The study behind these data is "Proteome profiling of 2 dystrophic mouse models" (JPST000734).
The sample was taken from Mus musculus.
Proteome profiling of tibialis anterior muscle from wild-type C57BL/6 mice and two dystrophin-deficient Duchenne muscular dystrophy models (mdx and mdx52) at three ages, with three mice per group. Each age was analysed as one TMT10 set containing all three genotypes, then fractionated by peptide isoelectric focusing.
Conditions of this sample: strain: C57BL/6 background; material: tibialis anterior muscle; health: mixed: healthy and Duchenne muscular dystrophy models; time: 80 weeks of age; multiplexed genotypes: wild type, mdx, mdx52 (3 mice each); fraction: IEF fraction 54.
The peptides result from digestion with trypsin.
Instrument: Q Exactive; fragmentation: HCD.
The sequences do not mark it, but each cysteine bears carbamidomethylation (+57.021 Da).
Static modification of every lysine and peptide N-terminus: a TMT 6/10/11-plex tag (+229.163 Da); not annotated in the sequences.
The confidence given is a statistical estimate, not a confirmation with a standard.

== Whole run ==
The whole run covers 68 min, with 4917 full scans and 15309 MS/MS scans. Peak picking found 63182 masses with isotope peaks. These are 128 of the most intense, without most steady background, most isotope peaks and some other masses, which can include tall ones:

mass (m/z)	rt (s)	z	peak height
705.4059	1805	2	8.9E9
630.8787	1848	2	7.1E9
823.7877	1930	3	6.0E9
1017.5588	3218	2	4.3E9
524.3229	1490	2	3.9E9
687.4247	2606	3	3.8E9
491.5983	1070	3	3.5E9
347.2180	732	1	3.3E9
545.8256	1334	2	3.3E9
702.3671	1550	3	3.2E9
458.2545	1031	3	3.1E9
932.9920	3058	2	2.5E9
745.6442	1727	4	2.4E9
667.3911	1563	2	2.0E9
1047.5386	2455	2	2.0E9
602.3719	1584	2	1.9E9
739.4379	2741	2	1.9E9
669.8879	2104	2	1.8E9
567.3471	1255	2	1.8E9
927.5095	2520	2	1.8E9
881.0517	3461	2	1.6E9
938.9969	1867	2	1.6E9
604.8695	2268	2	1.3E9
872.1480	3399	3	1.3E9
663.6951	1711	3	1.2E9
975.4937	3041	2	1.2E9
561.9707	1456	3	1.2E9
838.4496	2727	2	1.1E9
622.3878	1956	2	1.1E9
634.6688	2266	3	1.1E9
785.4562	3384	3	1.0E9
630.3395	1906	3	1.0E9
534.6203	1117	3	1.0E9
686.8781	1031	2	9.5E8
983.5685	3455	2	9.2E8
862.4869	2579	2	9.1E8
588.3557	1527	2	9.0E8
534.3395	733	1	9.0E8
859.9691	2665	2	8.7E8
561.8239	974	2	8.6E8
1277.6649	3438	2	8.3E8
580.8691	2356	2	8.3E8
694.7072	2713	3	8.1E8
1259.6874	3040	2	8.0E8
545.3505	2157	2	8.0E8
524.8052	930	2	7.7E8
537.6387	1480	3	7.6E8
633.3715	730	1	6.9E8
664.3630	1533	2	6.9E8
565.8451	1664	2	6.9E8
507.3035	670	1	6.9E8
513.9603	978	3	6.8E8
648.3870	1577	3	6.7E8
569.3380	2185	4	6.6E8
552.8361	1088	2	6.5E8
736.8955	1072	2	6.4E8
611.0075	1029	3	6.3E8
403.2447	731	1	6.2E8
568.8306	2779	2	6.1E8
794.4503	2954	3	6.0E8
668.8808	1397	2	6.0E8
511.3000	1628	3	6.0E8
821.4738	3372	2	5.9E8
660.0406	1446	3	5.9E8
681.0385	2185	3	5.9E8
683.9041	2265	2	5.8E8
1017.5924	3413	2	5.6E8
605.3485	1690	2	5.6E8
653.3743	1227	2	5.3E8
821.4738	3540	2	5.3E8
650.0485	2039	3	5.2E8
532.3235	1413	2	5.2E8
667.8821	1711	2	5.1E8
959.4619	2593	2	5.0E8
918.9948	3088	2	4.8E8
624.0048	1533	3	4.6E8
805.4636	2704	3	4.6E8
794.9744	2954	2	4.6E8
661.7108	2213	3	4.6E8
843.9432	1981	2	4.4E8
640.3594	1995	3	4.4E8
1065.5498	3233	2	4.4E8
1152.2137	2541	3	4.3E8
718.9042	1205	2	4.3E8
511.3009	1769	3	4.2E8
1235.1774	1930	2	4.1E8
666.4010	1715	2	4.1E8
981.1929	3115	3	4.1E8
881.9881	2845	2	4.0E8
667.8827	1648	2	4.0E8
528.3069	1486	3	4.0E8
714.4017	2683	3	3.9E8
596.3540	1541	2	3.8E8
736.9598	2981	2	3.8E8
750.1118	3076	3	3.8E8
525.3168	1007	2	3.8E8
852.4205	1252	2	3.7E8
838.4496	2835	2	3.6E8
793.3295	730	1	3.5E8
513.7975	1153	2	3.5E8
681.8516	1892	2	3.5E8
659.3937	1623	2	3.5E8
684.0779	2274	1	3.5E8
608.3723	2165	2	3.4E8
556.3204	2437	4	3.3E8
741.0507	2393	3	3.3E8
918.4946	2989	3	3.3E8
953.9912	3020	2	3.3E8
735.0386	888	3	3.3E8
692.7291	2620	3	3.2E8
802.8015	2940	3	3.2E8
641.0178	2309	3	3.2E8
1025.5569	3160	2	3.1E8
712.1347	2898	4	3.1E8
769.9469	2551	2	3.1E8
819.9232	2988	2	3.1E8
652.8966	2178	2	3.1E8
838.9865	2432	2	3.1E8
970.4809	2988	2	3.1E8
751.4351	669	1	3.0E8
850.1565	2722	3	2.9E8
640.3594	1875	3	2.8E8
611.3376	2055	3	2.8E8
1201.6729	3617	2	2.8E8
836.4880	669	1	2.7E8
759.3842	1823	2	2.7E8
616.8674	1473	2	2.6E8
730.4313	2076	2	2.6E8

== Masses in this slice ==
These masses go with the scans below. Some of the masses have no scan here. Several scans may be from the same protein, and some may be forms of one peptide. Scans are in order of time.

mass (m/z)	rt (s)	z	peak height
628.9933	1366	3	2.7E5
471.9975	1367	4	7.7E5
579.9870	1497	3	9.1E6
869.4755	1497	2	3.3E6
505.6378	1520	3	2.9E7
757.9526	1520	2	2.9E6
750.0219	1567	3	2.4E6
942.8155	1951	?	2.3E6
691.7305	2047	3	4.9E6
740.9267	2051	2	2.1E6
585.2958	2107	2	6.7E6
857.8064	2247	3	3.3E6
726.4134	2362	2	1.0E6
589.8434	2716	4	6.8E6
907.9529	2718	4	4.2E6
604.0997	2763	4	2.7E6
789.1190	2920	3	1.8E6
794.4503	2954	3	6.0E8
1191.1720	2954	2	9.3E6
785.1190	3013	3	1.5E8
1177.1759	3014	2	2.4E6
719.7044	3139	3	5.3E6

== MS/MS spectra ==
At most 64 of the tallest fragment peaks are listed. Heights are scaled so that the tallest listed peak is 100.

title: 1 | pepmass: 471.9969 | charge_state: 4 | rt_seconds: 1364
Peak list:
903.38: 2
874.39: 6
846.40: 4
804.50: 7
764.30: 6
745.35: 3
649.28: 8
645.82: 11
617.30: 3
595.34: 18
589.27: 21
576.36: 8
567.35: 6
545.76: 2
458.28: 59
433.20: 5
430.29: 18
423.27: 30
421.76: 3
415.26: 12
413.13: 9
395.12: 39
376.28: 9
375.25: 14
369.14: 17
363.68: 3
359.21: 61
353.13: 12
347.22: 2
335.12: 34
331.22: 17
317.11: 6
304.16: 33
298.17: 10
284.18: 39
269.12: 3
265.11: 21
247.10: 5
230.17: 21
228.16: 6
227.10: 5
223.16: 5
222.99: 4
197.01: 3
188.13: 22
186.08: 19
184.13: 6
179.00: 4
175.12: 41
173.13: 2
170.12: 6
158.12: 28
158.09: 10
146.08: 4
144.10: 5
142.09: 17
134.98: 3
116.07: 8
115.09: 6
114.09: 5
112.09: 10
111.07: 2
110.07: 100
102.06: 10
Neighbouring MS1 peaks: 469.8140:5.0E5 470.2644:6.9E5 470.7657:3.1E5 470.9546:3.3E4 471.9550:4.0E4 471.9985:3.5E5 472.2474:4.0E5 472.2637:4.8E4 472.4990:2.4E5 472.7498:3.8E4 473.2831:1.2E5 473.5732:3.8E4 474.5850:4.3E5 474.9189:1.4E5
Ion assignments:
m/z 110.07: imm. H
m/z 359.21: b1
m/z 458.28: b2
m/z 175.12: y1
m/z 304.16: y2
m/z 230.17: cleaved tag
m/z 589.27: y10 2+
m/z 595.34: b3
m/z 430.29: a2
m/z 331.22: a1
m/z 645.82: y11 2+
m/z 112.09: imm. R-NH3
m/z 298.17: b3 2+
m/z 102.06: imm. E
m/z 158.09: y1-NH3
m/z 649.28: y5
m/z 567.35: a3
m/z 764.30: y6
m/z 433.20: y3
m/z 903.38: y7-NH3
m/z 545.76: y9 2+
Interpretation: Q(+0.98)VHISGIRDSEEER
Confidence: high, 99%

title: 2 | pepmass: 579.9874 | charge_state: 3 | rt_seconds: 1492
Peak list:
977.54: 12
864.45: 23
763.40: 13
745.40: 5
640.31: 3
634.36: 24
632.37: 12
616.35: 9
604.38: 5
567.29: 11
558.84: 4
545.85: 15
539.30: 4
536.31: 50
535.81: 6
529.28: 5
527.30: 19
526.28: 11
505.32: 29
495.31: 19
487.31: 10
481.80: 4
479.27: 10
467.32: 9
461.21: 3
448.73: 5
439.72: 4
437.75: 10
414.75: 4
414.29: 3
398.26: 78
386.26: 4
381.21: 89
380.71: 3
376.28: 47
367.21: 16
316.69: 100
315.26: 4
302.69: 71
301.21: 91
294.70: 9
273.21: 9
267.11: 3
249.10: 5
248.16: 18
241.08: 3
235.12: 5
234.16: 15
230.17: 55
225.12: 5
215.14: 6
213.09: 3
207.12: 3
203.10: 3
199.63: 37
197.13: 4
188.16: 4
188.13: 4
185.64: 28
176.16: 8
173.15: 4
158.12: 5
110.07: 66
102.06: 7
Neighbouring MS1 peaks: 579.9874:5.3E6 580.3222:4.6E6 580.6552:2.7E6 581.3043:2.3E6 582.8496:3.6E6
Ion assignments:
m/z 316.69: b4 2+
m/z 301.21: b1
m/z 381.21: b5 2+
m/z 398.26: b2
m/z 110.07: imm. H
m/z 230.17: cleaved tag
m/z 376.28: y1
m/z 505.32: y2
m/z 634.36: y3
m/z 864.45: y5
m/z 495.31: b3
m/z 763.40: y4
m/z 632.37: b4
m/z 977.54: y6
m/z 479.27: b7-H2O 2+
m/z 487.31: y2-H2O
m/z 437.75: b6 2+
m/z 273.21: a1
m/z 467.32: a3
m/z 616.35: y3-H2O
m/z 102.06: imm. E
m/z 215.14: internal LT
m/z 745.40: y4-H2O
m/z 604.38: a4
m/z 249.10: internal HE-H2O
m/z 235.12: internal PH
m/z 197.13: internal LT-H2O
m/z 207.12: internal PH-CO
m/z 267.11: internal HE
m/z 461.21: internal PPHE
Interpretation: APPHELTEEEK
Confidence: high, 99%

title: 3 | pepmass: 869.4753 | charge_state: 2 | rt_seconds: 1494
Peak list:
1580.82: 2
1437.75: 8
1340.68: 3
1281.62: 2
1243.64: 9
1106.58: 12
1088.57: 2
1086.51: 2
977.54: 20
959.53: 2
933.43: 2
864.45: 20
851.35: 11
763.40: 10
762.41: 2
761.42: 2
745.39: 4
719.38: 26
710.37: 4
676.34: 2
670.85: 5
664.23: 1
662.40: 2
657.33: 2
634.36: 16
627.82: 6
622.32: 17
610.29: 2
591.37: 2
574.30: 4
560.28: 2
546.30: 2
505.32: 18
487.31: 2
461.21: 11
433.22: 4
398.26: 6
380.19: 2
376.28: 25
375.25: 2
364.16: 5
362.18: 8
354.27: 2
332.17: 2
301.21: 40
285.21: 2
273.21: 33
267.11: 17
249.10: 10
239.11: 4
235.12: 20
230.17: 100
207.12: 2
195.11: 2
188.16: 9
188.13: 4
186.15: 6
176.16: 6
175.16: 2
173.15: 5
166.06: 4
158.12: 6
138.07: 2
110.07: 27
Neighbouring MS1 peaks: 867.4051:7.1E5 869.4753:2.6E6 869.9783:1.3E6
The same neutral mass as scan 2, in a different charge state and at about the same time. Recurring here: scan 2's b1, b2, y1, y2, y3, y4, y5 and y6.
Ion assignments:
m/z 230.17: cleaved tag
m/z 301.21: b1
m/z 273.21: a1
m/z 110.07: imm. H
m/z 719.38: y10 2+
m/z 376.28: y1
m/z 977.54: y6
m/z 235.12: internal PH
m/z 864.45: y5
m/z 505.32: y2
m/z 622.32: y8 2+
m/z 267.11: internal HE
m/z 634.36: y3
m/z 1106.58: y7
m/z 461.21: internal PPHE
m/z 249.10: internal HE-H2O
m/z 763.40: y4
m/z 1243.64: y8
m/z 362.18: internal HEL-H2O
m/z 1437.75: y10
m/z 398.26: b2
m/z 364.16: internal PHE
m/z 670.85: y9 2+
m/z 745.39: y4-H2O
m/z 239.11: internal HE-CO
m/z 710.37: y10-H2O 2+
m/z 574.30: internal PPHEL
m/z 761.42: b5
m/z 332.17: internal PPH
m/z 207.12: internal PH-CO
m/z 380.19: internal HEL
m/z 1088.57: y7-H2O
m/z 195.11: internal PP
m/z 959.53: y6-H2O
m/z 487.31: y2-H2O
Interpretation: APPHELTEEEK
Confidence: high, 99%

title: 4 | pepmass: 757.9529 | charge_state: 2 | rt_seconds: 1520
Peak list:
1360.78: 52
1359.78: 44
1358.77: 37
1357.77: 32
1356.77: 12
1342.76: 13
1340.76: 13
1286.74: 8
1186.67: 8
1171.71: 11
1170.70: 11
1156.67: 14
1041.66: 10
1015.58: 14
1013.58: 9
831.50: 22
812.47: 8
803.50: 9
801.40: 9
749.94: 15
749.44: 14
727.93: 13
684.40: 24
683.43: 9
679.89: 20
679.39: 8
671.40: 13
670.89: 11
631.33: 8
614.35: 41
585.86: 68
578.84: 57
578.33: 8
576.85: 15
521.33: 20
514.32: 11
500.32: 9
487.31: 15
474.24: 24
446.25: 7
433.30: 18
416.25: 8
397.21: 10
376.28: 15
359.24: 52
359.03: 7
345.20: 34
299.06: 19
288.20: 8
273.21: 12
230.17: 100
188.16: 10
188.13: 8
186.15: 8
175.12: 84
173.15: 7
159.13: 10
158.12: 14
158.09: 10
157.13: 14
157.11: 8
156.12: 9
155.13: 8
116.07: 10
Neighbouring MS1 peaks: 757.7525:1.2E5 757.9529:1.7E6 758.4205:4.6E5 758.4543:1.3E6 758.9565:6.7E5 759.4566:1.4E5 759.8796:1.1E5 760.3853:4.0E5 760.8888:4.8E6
Ion assignments:
m/z 230.17: cleaved tag
m/z 175.12: y1
m/z 585.86: y8 2+
m/z 578.84: b6 2+
m/z 359.24: y3
m/z 614.35: b7 2+
m/z 345.20: b1
m/z 474.24: b2
m/z 684.40: y6
m/z 831.50: b3
m/z 521.33: y7 2+
m/z 487.31: internal EK
m/z 576.85: y8-H2O 2+
m/z 749.94: precursor-NH3 2+ M+1
m/z 749.44: precursor-NH3 2+
m/z 1156.67: b6
m/z 671.40: b8 2+ M+1
m/z 670.89: b8 2+
m/z 1171.71: y8 M+1
m/z 1170.70: y8
m/z 514.32: b5 2+
m/z 158.09: y1-NH3
m/z 1041.66: y7
m/z 397.21: internal PVEA
m/z 803.50: a3
m/z 683.43: internal EKPV
m/z 157.11: y1-H2O
m/z 288.20: y2
m/z 446.25: a2
Interpretation: DEKPVEAIR
Confidence: high, 99%

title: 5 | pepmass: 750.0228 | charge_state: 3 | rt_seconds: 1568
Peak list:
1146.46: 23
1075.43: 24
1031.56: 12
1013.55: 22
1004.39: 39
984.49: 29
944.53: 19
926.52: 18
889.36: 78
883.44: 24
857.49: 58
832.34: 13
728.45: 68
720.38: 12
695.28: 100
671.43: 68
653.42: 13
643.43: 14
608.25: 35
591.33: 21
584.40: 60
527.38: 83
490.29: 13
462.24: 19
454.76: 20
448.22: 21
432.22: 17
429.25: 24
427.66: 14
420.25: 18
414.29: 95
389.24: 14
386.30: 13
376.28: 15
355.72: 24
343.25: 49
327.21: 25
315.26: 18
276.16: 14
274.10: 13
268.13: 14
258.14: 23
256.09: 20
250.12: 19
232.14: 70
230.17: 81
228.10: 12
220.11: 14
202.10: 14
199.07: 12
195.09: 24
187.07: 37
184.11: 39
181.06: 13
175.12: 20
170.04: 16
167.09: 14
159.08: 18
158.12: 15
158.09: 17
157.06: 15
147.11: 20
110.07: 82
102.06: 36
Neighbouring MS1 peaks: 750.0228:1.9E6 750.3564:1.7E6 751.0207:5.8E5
Ion assignments:
m/z 695.28: y6
m/z 414.29: b2
m/z 527.38: b3
m/z 110.07: imm. H
m/z 230.17: cleaved tag
m/z 889.36: y8
m/z 232.14: y2
m/z 728.45: b6
m/z 671.43: b5
m/z 584.40: b4
m/z 857.49: b7
m/z 343.25: b1
m/z 1004.39: y9
m/z 187.07: internal GE
m/z 102.06: imm. E
m/z 608.25: y5
m/z 195.09: internal GH
m/z 1075.43: y10
m/z 1146.46: y11
m/z 258.14: internal LGS
m/z 1013.55: b9-H2O
m/z 448.22: y4
m/z 256.09: internal SGE-H2O
m/z 175.12: y1
m/z 944.53: b8
m/z 926.52: b8-H2O
m/z 315.26: a1
m/z 159.08: internal SA
m/z 158.09: y1-NH3
m/z 643.43: a5
m/z 167.09: internal GH-CO
m/z 274.10: internal SGE
m/z 653.42: b5-H2O
m/z 832.34: y7
m/z 386.30: a2
m/z 1031.56: b9
Interpretation: LALGSGESSAAADGHSCSEGR
Confidence: high, 99%

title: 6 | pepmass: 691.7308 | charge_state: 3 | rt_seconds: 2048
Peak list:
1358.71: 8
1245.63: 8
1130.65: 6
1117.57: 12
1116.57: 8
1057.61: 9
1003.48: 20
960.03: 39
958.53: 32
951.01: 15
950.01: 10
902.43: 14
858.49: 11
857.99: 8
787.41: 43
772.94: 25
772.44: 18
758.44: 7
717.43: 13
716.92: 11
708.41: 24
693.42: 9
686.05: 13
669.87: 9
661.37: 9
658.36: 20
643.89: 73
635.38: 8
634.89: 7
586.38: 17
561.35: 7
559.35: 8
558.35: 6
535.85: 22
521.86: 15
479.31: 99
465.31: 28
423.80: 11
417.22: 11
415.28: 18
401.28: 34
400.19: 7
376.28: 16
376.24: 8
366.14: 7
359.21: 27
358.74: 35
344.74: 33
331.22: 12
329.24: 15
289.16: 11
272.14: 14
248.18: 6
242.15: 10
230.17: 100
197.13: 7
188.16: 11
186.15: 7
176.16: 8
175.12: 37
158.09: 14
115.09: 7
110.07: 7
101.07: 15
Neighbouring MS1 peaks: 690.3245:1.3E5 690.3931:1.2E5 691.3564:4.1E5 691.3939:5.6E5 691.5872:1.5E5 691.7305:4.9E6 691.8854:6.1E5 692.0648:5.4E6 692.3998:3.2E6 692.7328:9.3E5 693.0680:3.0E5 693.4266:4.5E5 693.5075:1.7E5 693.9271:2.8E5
Ion assignments:
m/z 230.17: cleaved tag
m/z 479.31: b4 2+
m/z 643.89: b7 2+
m/z 787.41: y6
m/z 175.12: y1
m/z 358.74: b2 2+
m/z 359.21: b1
m/z 772.94: b9 2+ M+1
m/z 708.41: b8 2+
m/z 535.85: b5 2+
m/z 1003.48: y8
m/z 658.36: y5
m/z 772.44: b9 2+
m/z 415.28: b3 2+
m/z 586.38: b6 2+
m/z 101.07: imm. Q
m/z 272.14: y2-NH3
m/z 158.09: y1-NH3
m/z 902.43: y7
m/z 686.05: precursor-NH3 3+
m/z 331.22: a1
m/z 858.49: y12 2+ M+1
m/z 289.16: y2
m/z 417.22: y3
m/z 242.15: internal LQ
m/z 1116.57: y9
m/z 857.99: y12 2+
m/z 635.38: b7-NH3 2+
m/z 400.19: y3-NH3
m/z 634.89: b7-H2O 2+
Interpretation: EKLQLTDEQLQNR
Confidence: high, 99%

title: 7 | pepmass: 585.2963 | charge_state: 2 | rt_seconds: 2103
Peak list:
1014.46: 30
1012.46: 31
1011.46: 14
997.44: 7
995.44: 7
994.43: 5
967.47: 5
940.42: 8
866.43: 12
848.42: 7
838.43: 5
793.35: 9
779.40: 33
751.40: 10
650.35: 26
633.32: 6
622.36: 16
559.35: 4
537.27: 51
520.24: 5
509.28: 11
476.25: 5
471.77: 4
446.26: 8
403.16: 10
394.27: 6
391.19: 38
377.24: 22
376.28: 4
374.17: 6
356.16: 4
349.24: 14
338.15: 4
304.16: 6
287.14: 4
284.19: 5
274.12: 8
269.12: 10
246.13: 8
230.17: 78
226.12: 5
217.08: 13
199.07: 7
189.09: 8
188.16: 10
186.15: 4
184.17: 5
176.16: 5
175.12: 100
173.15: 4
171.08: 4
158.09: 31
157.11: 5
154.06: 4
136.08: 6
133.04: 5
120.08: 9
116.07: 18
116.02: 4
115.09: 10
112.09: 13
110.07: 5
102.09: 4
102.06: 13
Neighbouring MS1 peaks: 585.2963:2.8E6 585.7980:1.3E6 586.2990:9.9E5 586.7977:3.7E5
Ion assignments:
m/z 175.12: y1
m/z 230.17: cleaved tag
m/z 537.27: b2
m/z 391.19: y3
m/z 779.40: b4
m/z 158.09: y1-NH3
m/z 650.35: b3
m/z 377.24: b1
m/z 622.36: a3
m/z 349.24: a1
m/z 217.08: internal ES
m/z 102.06: imm. E
m/z 112.09: imm. R-NH3
m/z 866.43: b5
m/z 509.28: a2
m/z 751.40: a4
m/z 403.16: internal CLE
m/z 793.35: y6
m/z 120.08: imm. F
m/z 189.09: internal ES-CO
m/z 246.13: internal CL-CO
m/z 274.12: internal CL
m/z 848.42: b5-H2O
m/z 199.07: internal ES-H2O
m/z 374.17: y3-NH3
m/z 304.16: y2
m/z 633.32: y5
m/z 838.43: a5
m/z 133.04: imm. C(cam)
m/z 520.24: y4
m/z 157.11: y1-H2O
m/z 287.14: y2-NH3
Interpretation: FCLESER
Confidence: high, 99%

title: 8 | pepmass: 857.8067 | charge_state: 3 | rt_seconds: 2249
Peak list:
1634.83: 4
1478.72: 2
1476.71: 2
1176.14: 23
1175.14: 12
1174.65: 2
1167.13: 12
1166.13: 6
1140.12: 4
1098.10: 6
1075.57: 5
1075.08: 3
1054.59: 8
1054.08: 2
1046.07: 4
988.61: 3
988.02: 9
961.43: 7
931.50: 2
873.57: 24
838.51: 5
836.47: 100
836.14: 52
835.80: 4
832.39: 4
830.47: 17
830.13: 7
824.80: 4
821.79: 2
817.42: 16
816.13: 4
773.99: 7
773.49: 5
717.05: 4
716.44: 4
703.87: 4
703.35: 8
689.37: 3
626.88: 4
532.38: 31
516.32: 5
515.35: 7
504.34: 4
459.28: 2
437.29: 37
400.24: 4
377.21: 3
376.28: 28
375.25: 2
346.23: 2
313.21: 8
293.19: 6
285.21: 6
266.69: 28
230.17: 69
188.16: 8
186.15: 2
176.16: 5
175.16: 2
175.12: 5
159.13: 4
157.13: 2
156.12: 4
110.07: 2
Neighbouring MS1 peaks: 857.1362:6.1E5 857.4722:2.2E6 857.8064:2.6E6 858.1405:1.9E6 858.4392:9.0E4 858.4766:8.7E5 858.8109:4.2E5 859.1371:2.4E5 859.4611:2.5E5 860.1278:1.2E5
Ion assignments:
m/z 836.47: precursor-CH4SO 3+ M+1
m/z 230.17: cleaved tag
m/z 836.14: precursor-CH4SO 3+
m/z 437.29: y5 2+
m/z 532.38: y2
m/z 376.28: y1
m/z 266.69: y2 2+
m/z 873.57: y5
m/z 703.35: b5-CH4SO
m/z 1054.59: y14 2+ M+1
m/z 961.43: b7-CH4SO
m/z 515.35: y2-NH3
m/z 773.99: y9 2+ M+1
m/z 773.49: y9 2+
m/z 832.39: b6-CH4SO
m/z 400.24: b2-CH4SO
m/z 377.21: b1
m/z 988.61: y6
m/z 1054.08: y14 2+
Interpretation: M(+15.99)SSSEEESKIDLLDRK at M+1
Confidence: fairly high, 85%
Also possible: anything else - very low, 15%

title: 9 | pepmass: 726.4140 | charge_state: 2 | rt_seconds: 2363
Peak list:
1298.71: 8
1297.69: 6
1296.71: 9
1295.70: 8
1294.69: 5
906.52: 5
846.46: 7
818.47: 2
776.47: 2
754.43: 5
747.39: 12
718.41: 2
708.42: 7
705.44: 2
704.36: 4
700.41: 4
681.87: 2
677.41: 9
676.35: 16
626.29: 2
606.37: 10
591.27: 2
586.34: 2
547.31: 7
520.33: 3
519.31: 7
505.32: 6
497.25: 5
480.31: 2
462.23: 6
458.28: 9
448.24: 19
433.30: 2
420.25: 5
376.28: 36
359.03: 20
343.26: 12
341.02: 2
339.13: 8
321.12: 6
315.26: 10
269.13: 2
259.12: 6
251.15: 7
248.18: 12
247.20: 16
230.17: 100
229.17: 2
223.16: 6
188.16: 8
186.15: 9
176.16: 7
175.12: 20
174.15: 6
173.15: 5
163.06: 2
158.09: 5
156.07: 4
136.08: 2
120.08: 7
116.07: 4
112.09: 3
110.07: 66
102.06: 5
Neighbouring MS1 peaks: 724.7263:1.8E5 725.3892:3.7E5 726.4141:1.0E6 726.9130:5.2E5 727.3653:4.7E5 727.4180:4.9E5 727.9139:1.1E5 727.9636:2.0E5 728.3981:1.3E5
Ion assignments:
m/z 230.17: cleaved tag
m/z 376.28: y1
m/z 448.24: b1
m/z 676.35: b3
m/z 747.39: b4
m/z 606.37: y3
m/z 519.31: a2
m/z 846.46: b5
m/z 547.31: b2
m/z 505.32: y2
m/z 102.06: imm. E
m/z 420.25: a1
m/z 776.47: y5
m/z 705.44: y4
Interpretation: W(+31.99)VEAVTEK
Confidence: fairly high, 90%

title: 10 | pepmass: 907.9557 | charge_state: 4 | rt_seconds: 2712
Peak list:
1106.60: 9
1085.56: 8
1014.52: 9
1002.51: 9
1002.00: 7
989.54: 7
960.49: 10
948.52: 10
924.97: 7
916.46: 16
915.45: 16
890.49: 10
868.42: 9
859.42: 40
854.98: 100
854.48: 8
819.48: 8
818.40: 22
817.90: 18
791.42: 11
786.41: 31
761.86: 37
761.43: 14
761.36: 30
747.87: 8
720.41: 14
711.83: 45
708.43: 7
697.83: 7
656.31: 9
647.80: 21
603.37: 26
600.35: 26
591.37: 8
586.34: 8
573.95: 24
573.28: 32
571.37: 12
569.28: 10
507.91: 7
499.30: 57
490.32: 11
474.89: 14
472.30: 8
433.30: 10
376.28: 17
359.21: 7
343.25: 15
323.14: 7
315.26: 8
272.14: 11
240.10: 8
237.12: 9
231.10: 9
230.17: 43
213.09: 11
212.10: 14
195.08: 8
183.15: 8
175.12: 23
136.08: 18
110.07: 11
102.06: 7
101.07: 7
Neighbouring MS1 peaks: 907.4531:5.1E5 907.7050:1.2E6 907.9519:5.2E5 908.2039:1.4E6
Ion assignments:
m/z 499.30: y4
m/z 711.83: b9 2+
m/z 230.17: cleaved tag
m/z 859.42: b12-H2O 2+
m/z 761.86: b10 2+ M+1
m/z 786.41: y7
m/z 761.36: b10 2+
m/z 600.35: y5
m/z 175.12: y1
m/z 818.40: b11 2+ M+1
m/z 647.80: b8 2+
m/z 817.90: b11 2+
m/z 136.08: imm. Y
m/z 916.46: b13-NH3 2+
m/z 915.45: y8
m/z 474.89: b9 3+
m/z 571.37: b3
m/z 110.07: imm. H
m/z 213.09: internal TE-H2O
m/z 272.14: y2-NH3
m/z 960.49: b14 2+
m/z 1002.51: b15-NH3 2+
m/z 231.10: internal TE
m/z 868.42: b12 2+
m/z 1014.52: y9
m/z 1085.56: y10
m/z 472.30: b2
m/z 708.43: b4
m/z 924.97: b13 2+
m/z 507.91: b10 3+
m/z 101.07: imm. Q
m/z 102.06: imm. E
m/z 359.21: b1
m/z 1002.00: b15-H2O 2+
Interpretation: EIVHCCHEQVLTLATEQTYAVEGETPINR at M+2
Confidence: high, 99%

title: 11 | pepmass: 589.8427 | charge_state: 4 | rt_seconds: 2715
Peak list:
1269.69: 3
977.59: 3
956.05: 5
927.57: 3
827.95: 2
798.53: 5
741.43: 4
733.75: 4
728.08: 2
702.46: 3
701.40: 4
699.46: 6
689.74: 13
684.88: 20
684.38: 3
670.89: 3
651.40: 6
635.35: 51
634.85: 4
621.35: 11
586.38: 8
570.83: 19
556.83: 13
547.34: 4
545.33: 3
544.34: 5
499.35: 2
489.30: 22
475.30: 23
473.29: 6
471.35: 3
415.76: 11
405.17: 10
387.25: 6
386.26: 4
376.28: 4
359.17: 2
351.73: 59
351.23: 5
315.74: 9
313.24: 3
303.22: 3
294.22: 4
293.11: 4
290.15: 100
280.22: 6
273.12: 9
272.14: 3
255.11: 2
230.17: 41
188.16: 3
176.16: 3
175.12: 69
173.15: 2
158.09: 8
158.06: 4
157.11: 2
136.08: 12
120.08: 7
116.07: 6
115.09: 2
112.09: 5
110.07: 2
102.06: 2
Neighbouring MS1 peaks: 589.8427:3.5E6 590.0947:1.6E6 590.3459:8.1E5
Ion assignments:
m/z 290.15: y2
m/z 175.12: y1
m/z 351.73: b2 2+
m/z 635.35: b7 2+
m/z 230.17: cleaved tag
m/z 489.30: b5 2+
m/z 684.88: b8 2+
m/z 570.83: b6 2+
m/z 689.74: b12 3+
m/z 136.08: imm. Y
m/z 415.76: b4 2+
m/z 405.17: y3
m/z 273.12: y2-NH3
m/z 158.09: y1-NH3
m/z 586.38: internal LKD
m/z 120.08: imm. F
m/z 473.29: internal KD
m/z 699.46: internal ILKD
m/z 387.25: b3 2+
m/z 651.40: b11 3+
m/z 544.34: y7 2+
m/z 112.09: imm. R-NH3
m/z 293.11: internal YE
m/z 294.22: b1 2+
m/z 741.43: b9 2+
m/z 701.40: internal LKDD
m/z 977.59: b5
m/z 1269.69: b7
m/z 272.14: y2-H2O
m/z 702.46: b2
m/z 471.35: internal LK
m/z 728.08: b13 3+
m/z 102.06: imm. E
m/z 157.11: y1-H2O
m/z 827.95: y12 2+
Interpretation: KDAGFYEVILKDDR
Confidence: high, 99%

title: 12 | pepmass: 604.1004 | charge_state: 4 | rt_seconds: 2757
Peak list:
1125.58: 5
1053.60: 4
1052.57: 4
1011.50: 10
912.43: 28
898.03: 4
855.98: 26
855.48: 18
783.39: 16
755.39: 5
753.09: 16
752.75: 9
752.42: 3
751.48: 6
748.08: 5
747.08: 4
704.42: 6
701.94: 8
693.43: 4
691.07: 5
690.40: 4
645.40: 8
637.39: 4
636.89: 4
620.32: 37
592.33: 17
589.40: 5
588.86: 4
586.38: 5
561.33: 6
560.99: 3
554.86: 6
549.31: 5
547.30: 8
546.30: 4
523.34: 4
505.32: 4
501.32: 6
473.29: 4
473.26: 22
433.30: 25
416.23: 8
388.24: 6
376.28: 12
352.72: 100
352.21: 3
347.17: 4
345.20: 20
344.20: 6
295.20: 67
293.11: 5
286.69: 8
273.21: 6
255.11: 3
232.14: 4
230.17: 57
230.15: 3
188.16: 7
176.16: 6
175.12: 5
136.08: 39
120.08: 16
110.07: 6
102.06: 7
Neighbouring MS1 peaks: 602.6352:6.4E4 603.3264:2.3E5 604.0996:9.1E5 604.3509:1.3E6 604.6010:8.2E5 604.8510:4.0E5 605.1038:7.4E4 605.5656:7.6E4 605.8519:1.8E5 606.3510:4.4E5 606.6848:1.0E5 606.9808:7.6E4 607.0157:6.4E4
Ion assignments:
m/z 352.72: y4 2+
m/z 295.20: y3 2+
m/z 230.17: cleaved tag
m/z 136.08: imm. Y
m/z 620.32: b4
m/z 912.43: b6
m/z 855.98: b11 2+ M+1
m/z 433.30: y2
m/z 473.26: b3
m/z 345.20: b1
m/z 855.48: b11 2+
m/z 592.33: a4
m/z 783.39: b5
m/z 120.08: imm. F
m/z 376.28: y1
m/z 1011.50: b7
m/z 645.40: y7 2+
m/z 701.94: y8 2+
m/z 416.23: b2
m/z 286.69: y3-NH3 2+
m/z 102.06: imm. E
m/z 704.42: y4
m/z 344.20: y4-NH3 2+
m/z 388.24: a2
m/z 751.48: y9 2+
m/z 501.32: y9 3+
m/z 589.40: y3
m/z 586.38: internal LKD
m/z 293.11: internal YE
m/z 755.39: a5
m/z 473.29: internal KD
m/z 588.86: y6 2+
m/z 693.43: y8-NH3 2+
m/z 637.39: y7-NH3 2+ M+1
m/z 636.89: y7-NH3 2+
m/z 690.40: y14 3+
Interpretation: DAGFYEVILKDDRGK
Confidence: high, 99%

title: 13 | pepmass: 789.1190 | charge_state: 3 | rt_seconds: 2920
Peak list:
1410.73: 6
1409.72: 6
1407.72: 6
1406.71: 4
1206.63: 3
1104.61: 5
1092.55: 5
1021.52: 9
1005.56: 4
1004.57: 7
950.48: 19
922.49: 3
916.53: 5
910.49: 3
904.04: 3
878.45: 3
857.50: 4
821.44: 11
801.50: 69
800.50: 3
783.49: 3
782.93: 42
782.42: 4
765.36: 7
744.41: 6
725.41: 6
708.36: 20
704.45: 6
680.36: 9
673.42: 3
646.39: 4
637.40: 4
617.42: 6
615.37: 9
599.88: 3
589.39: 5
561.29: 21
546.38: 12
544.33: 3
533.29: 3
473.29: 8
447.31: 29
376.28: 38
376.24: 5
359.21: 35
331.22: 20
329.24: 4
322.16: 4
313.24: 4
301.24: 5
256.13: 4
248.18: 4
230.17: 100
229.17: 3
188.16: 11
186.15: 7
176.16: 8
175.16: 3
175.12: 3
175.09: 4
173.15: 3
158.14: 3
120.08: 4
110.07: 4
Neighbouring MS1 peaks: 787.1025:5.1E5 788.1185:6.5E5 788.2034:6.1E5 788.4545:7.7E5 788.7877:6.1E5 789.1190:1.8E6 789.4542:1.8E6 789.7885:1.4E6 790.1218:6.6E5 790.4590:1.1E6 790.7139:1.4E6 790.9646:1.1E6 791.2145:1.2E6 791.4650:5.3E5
Ion assignments:
m/z 230.17: cleaved tag
m/z 801.50: y6
m/z 782.93: b9 2+
m/z 376.28: y1
m/z 359.21: b1
m/z 447.31: y2
m/z 561.29: b2
m/z 331.22: a1
m/z 708.36: b3
m/z 950.48: b5
m/z 546.38: y3
m/z 821.44: b4
m/z 615.37: internal AAKD
m/z 1021.52: b6
m/z 680.36: a3
m/z 473.29: internal KD
m/z 725.41: b8 2+
m/z 617.42: y4
m/z 704.45: y5
m/z 916.53: y7
m/z 1092.55: b7
m/z 256.13: internal PSA
m/z 120.08: imm. F
m/z 637.40: y8 2+
m/z 544.33: internal AKD
m/z 533.29: a2
m/z 910.49: b12 2+
m/z 783.49: y6-H2O
m/z 922.49: a5
Interpretation: EW(+15.99)FLEAAKDPSAVAK
Confidence: fairly high, 90%

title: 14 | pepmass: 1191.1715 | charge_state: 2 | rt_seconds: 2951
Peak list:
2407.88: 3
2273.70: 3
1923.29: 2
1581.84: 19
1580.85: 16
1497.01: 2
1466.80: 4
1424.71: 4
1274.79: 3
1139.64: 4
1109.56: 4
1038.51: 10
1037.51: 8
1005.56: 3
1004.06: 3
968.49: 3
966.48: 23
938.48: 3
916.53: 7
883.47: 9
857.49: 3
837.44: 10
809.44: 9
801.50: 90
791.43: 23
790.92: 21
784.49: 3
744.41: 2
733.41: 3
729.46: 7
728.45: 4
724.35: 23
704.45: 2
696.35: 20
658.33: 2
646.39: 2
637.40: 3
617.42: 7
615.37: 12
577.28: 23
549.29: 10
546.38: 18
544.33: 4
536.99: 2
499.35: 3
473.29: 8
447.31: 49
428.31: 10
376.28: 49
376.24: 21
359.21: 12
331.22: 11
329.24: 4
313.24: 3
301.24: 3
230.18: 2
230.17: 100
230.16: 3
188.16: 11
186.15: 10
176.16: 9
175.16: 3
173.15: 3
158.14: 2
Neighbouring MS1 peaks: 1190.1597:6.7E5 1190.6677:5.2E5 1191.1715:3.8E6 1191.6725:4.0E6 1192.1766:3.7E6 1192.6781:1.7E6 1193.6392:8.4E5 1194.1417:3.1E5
Relative to scan 13, this peptide measures about 15.99 Da heavier. Recurring here: that scan's y1, y2, y3, y4, y5, y6, y7 and y8 2+. Moved by the same mass: scan 13's b2 to 577.28, b3 to 724.35, b4 to 837.44, b5 to 966.48, b6 to 1037.51.
Ion assignments:
m/z 230.17: cleaved tag
m/z 801.50: y6
m/z 376.28: y1
m/z 447.31: y2
m/z 724.35: b3
m/z 791.43: b9 2+ M+1
m/z 966.48: b5
m/z 577.28: b2
m/z 790.92: b9 2+
m/z 696.35: a3
m/z 1581.84: b9 M+1
m/z 546.38: y3
m/z 1580.85: b9
m/z 359.21: b1
m/z 615.37: internal AAKD
m/z 331.22: a1
m/z 837.44: b4
m/z 1038.51: b6 M+1
m/z 549.29: a2
m/z 809.44: a4
m/z 473.29: internal KD
m/z 1037.51: b6
m/z 916.53: y7
m/z 617.42: y4
m/z 544.33: internal AKD
m/z 938.48: a5
m/z 733.41: b8 2+
m/z 637.40: y8 2+
m/z 704.45: y5
Interpretation: EW(+31.99)FLEAAKDPSAVAK
Confidence: fairly high, 90%

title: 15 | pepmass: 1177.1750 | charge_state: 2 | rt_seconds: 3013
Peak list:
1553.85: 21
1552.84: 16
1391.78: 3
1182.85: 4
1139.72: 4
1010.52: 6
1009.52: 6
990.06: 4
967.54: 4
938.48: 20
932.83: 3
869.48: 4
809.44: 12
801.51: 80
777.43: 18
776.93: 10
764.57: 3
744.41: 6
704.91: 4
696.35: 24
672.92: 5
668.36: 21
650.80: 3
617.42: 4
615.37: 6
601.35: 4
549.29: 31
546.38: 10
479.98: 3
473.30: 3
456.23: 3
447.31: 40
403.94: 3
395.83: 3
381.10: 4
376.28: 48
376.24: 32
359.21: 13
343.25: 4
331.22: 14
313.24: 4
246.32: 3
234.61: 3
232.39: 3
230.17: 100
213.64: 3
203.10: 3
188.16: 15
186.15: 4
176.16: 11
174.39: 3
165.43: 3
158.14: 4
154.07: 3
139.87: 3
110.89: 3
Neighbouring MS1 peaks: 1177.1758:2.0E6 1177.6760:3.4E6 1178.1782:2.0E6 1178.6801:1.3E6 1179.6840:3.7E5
Against scan 13, the neutral mass is about 12.00 Da lighter. The peaks in common include that scan's b1, y1, y2, y3, y4 and y6. Moved by the same mass: scan 13's b2 to 549.29, b3 to 696.35, b4 to 809.44, b5 to 938.48, b6 to 1009.52.
Ion assignments:
m/z 230.17: cleaved tag
m/z 801.51: y6
m/z 376.28: y1
m/z 447.31: y2
m/z 549.29: b2
m/z 696.35: b3
m/z 668.36: a3
m/z 1553.85: b9 M+1
m/z 938.48: b5
m/z 777.43: b9 2+ M+1
m/z 1552.84: b9
m/z 331.22: a1
m/z 359.21: b1
m/z 809.44: b4
m/z 546.38: y3
m/z 776.93: b9 2+
m/z 1010.52: b6 M+1
m/z 615.37: internal AAKD
m/z 1009.52: b6
m/z 672.92: y9 2+
m/z 617.42: y4
m/z 473.30: internal KD
Interpretation: EW(+3.99)FLEAAKDPSAVAK
Confidence: fairly high, 90%

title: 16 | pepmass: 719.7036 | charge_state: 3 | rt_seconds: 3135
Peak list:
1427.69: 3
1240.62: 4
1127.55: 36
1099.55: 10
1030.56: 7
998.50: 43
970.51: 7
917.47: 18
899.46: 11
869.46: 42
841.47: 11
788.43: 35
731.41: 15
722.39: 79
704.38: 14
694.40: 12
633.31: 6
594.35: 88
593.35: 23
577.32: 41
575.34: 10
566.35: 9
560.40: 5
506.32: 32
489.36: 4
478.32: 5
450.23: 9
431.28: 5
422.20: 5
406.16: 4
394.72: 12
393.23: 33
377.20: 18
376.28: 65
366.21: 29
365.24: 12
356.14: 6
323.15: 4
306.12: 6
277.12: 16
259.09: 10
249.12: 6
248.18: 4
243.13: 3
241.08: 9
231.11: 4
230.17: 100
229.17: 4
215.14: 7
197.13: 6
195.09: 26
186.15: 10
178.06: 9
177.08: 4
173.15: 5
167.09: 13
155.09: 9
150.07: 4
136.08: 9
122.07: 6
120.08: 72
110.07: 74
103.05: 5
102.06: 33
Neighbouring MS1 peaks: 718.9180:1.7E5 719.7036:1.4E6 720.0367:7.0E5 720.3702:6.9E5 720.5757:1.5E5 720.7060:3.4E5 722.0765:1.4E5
Ion assignments:
m/z 230.17: cleaved tag
m/z 594.35: y2
m/z 722.39: b4
m/z 110.07: imm. H
m/z 120.08: imm. F
m/z 376.28: y1
m/z 998.50: b6
m/z 869.46: b5
m/z 577.32: y2-NH3
m/z 1127.55: b7
m/z 788.43: y4
m/z 393.23: b1
m/z 102.06: imm. E
m/z 506.32: b2
m/z 366.21: y3 2+
m/z 195.09: internal GH
m/z 593.35: b3
m/z 917.47: y5
m/z 277.12: internal EF
m/z 731.41: y3
m/z 704.38: b4-H2O
m/z 167.09: internal GH-CO
m/z 394.72: y4 2+
m/z 694.40: a4
m/z 365.24: a1
m/z 899.46: y5-H2O
m/z 841.47: a5
m/z 1099.55: a7
m/z 575.34: b3-H2O
m/z 259.09: internal EE
m/z 136.08: imm. Y
m/z 241.08: internal EE-H2O
m/z 450.23: y5-H2O 2+
m/z 970.51: a6
m/z 215.14: internal EI-CO
m/z 1030.56: y6
m/z 356.14: internal HW(+31.99)
m/z 249.12: internal EF-CO
m/z 478.32: a2
m/z 406.16: internal EFE
m/z 243.13: internal EI
Interpretation: YLSEFEEIEGHW(+31.99)K
Confidence: fairly high, 90%

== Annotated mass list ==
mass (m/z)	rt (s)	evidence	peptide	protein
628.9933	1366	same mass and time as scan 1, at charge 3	Q(+0.98)VHISGIRDSEEER	Myom1
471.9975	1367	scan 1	Q(+0.98)VHISGIRDSEEER	Myom1
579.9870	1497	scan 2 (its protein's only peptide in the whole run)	APPHELTEEEK	Dync1i2 (rests on one peptide)
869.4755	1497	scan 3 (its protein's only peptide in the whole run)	APPHELTEEEK	Dync1i2 (rests on one peptide)
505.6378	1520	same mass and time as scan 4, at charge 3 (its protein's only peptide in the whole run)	DEKPVEAIR	Dnajc3 (rests on one peptide)
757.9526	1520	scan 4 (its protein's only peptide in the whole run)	DEKPVEAIR	Dnajc3 (rests on one peptide)
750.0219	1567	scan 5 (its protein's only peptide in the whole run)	LALGSGESSAAADGHSCSEGR	UPF0489 protein C5orf22 homolog (Q8BGC1) (rests on one peptide)
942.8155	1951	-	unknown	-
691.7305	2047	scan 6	EKLQLTDEQLQNR	Vwa8
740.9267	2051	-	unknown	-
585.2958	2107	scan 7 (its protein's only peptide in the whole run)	FCLESER	Paip1 (rests on one peptide)
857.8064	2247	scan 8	M(+15.99)SSSEEESKIDLLDRK at M+1	Yars1
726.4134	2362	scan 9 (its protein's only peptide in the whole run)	W(+31.99)VEAVTEK	Lmo7 (rests on one peptide)
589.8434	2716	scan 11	KDAGFYEVILKDDR	Myom1
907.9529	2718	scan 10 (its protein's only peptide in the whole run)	EIVHCCHEQVLTLATEQTYAVEGETPINR at M+2	Popdc2 (rests on one peptide)
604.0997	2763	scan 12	DAGFYEVILKDDRGK	Myom1
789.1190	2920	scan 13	EW(+15.99)FLEAAKDPSAVAK	Gpi
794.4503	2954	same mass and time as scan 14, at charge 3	EW(+31.99)FLEAAKDPSAVAK	Gpi
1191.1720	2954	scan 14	EW(+31.99)FLEAAKDPSAVAK	Gpi
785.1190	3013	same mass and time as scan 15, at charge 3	EW(+3.99)FLEAAKDPSAVAK	Gpi
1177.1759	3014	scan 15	EW(+3.99)FLEAAKDPSAVAK	Gpi
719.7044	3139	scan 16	YLSEFEEIEGHW(+31.99)K	Dmd

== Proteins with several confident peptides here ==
- Scans 1, 11 and 12: 3 peptides of Myomesin-1 (Myom1, Q62234). These scans cover residues 156-169 and 1403-1418 of its 1667 residues.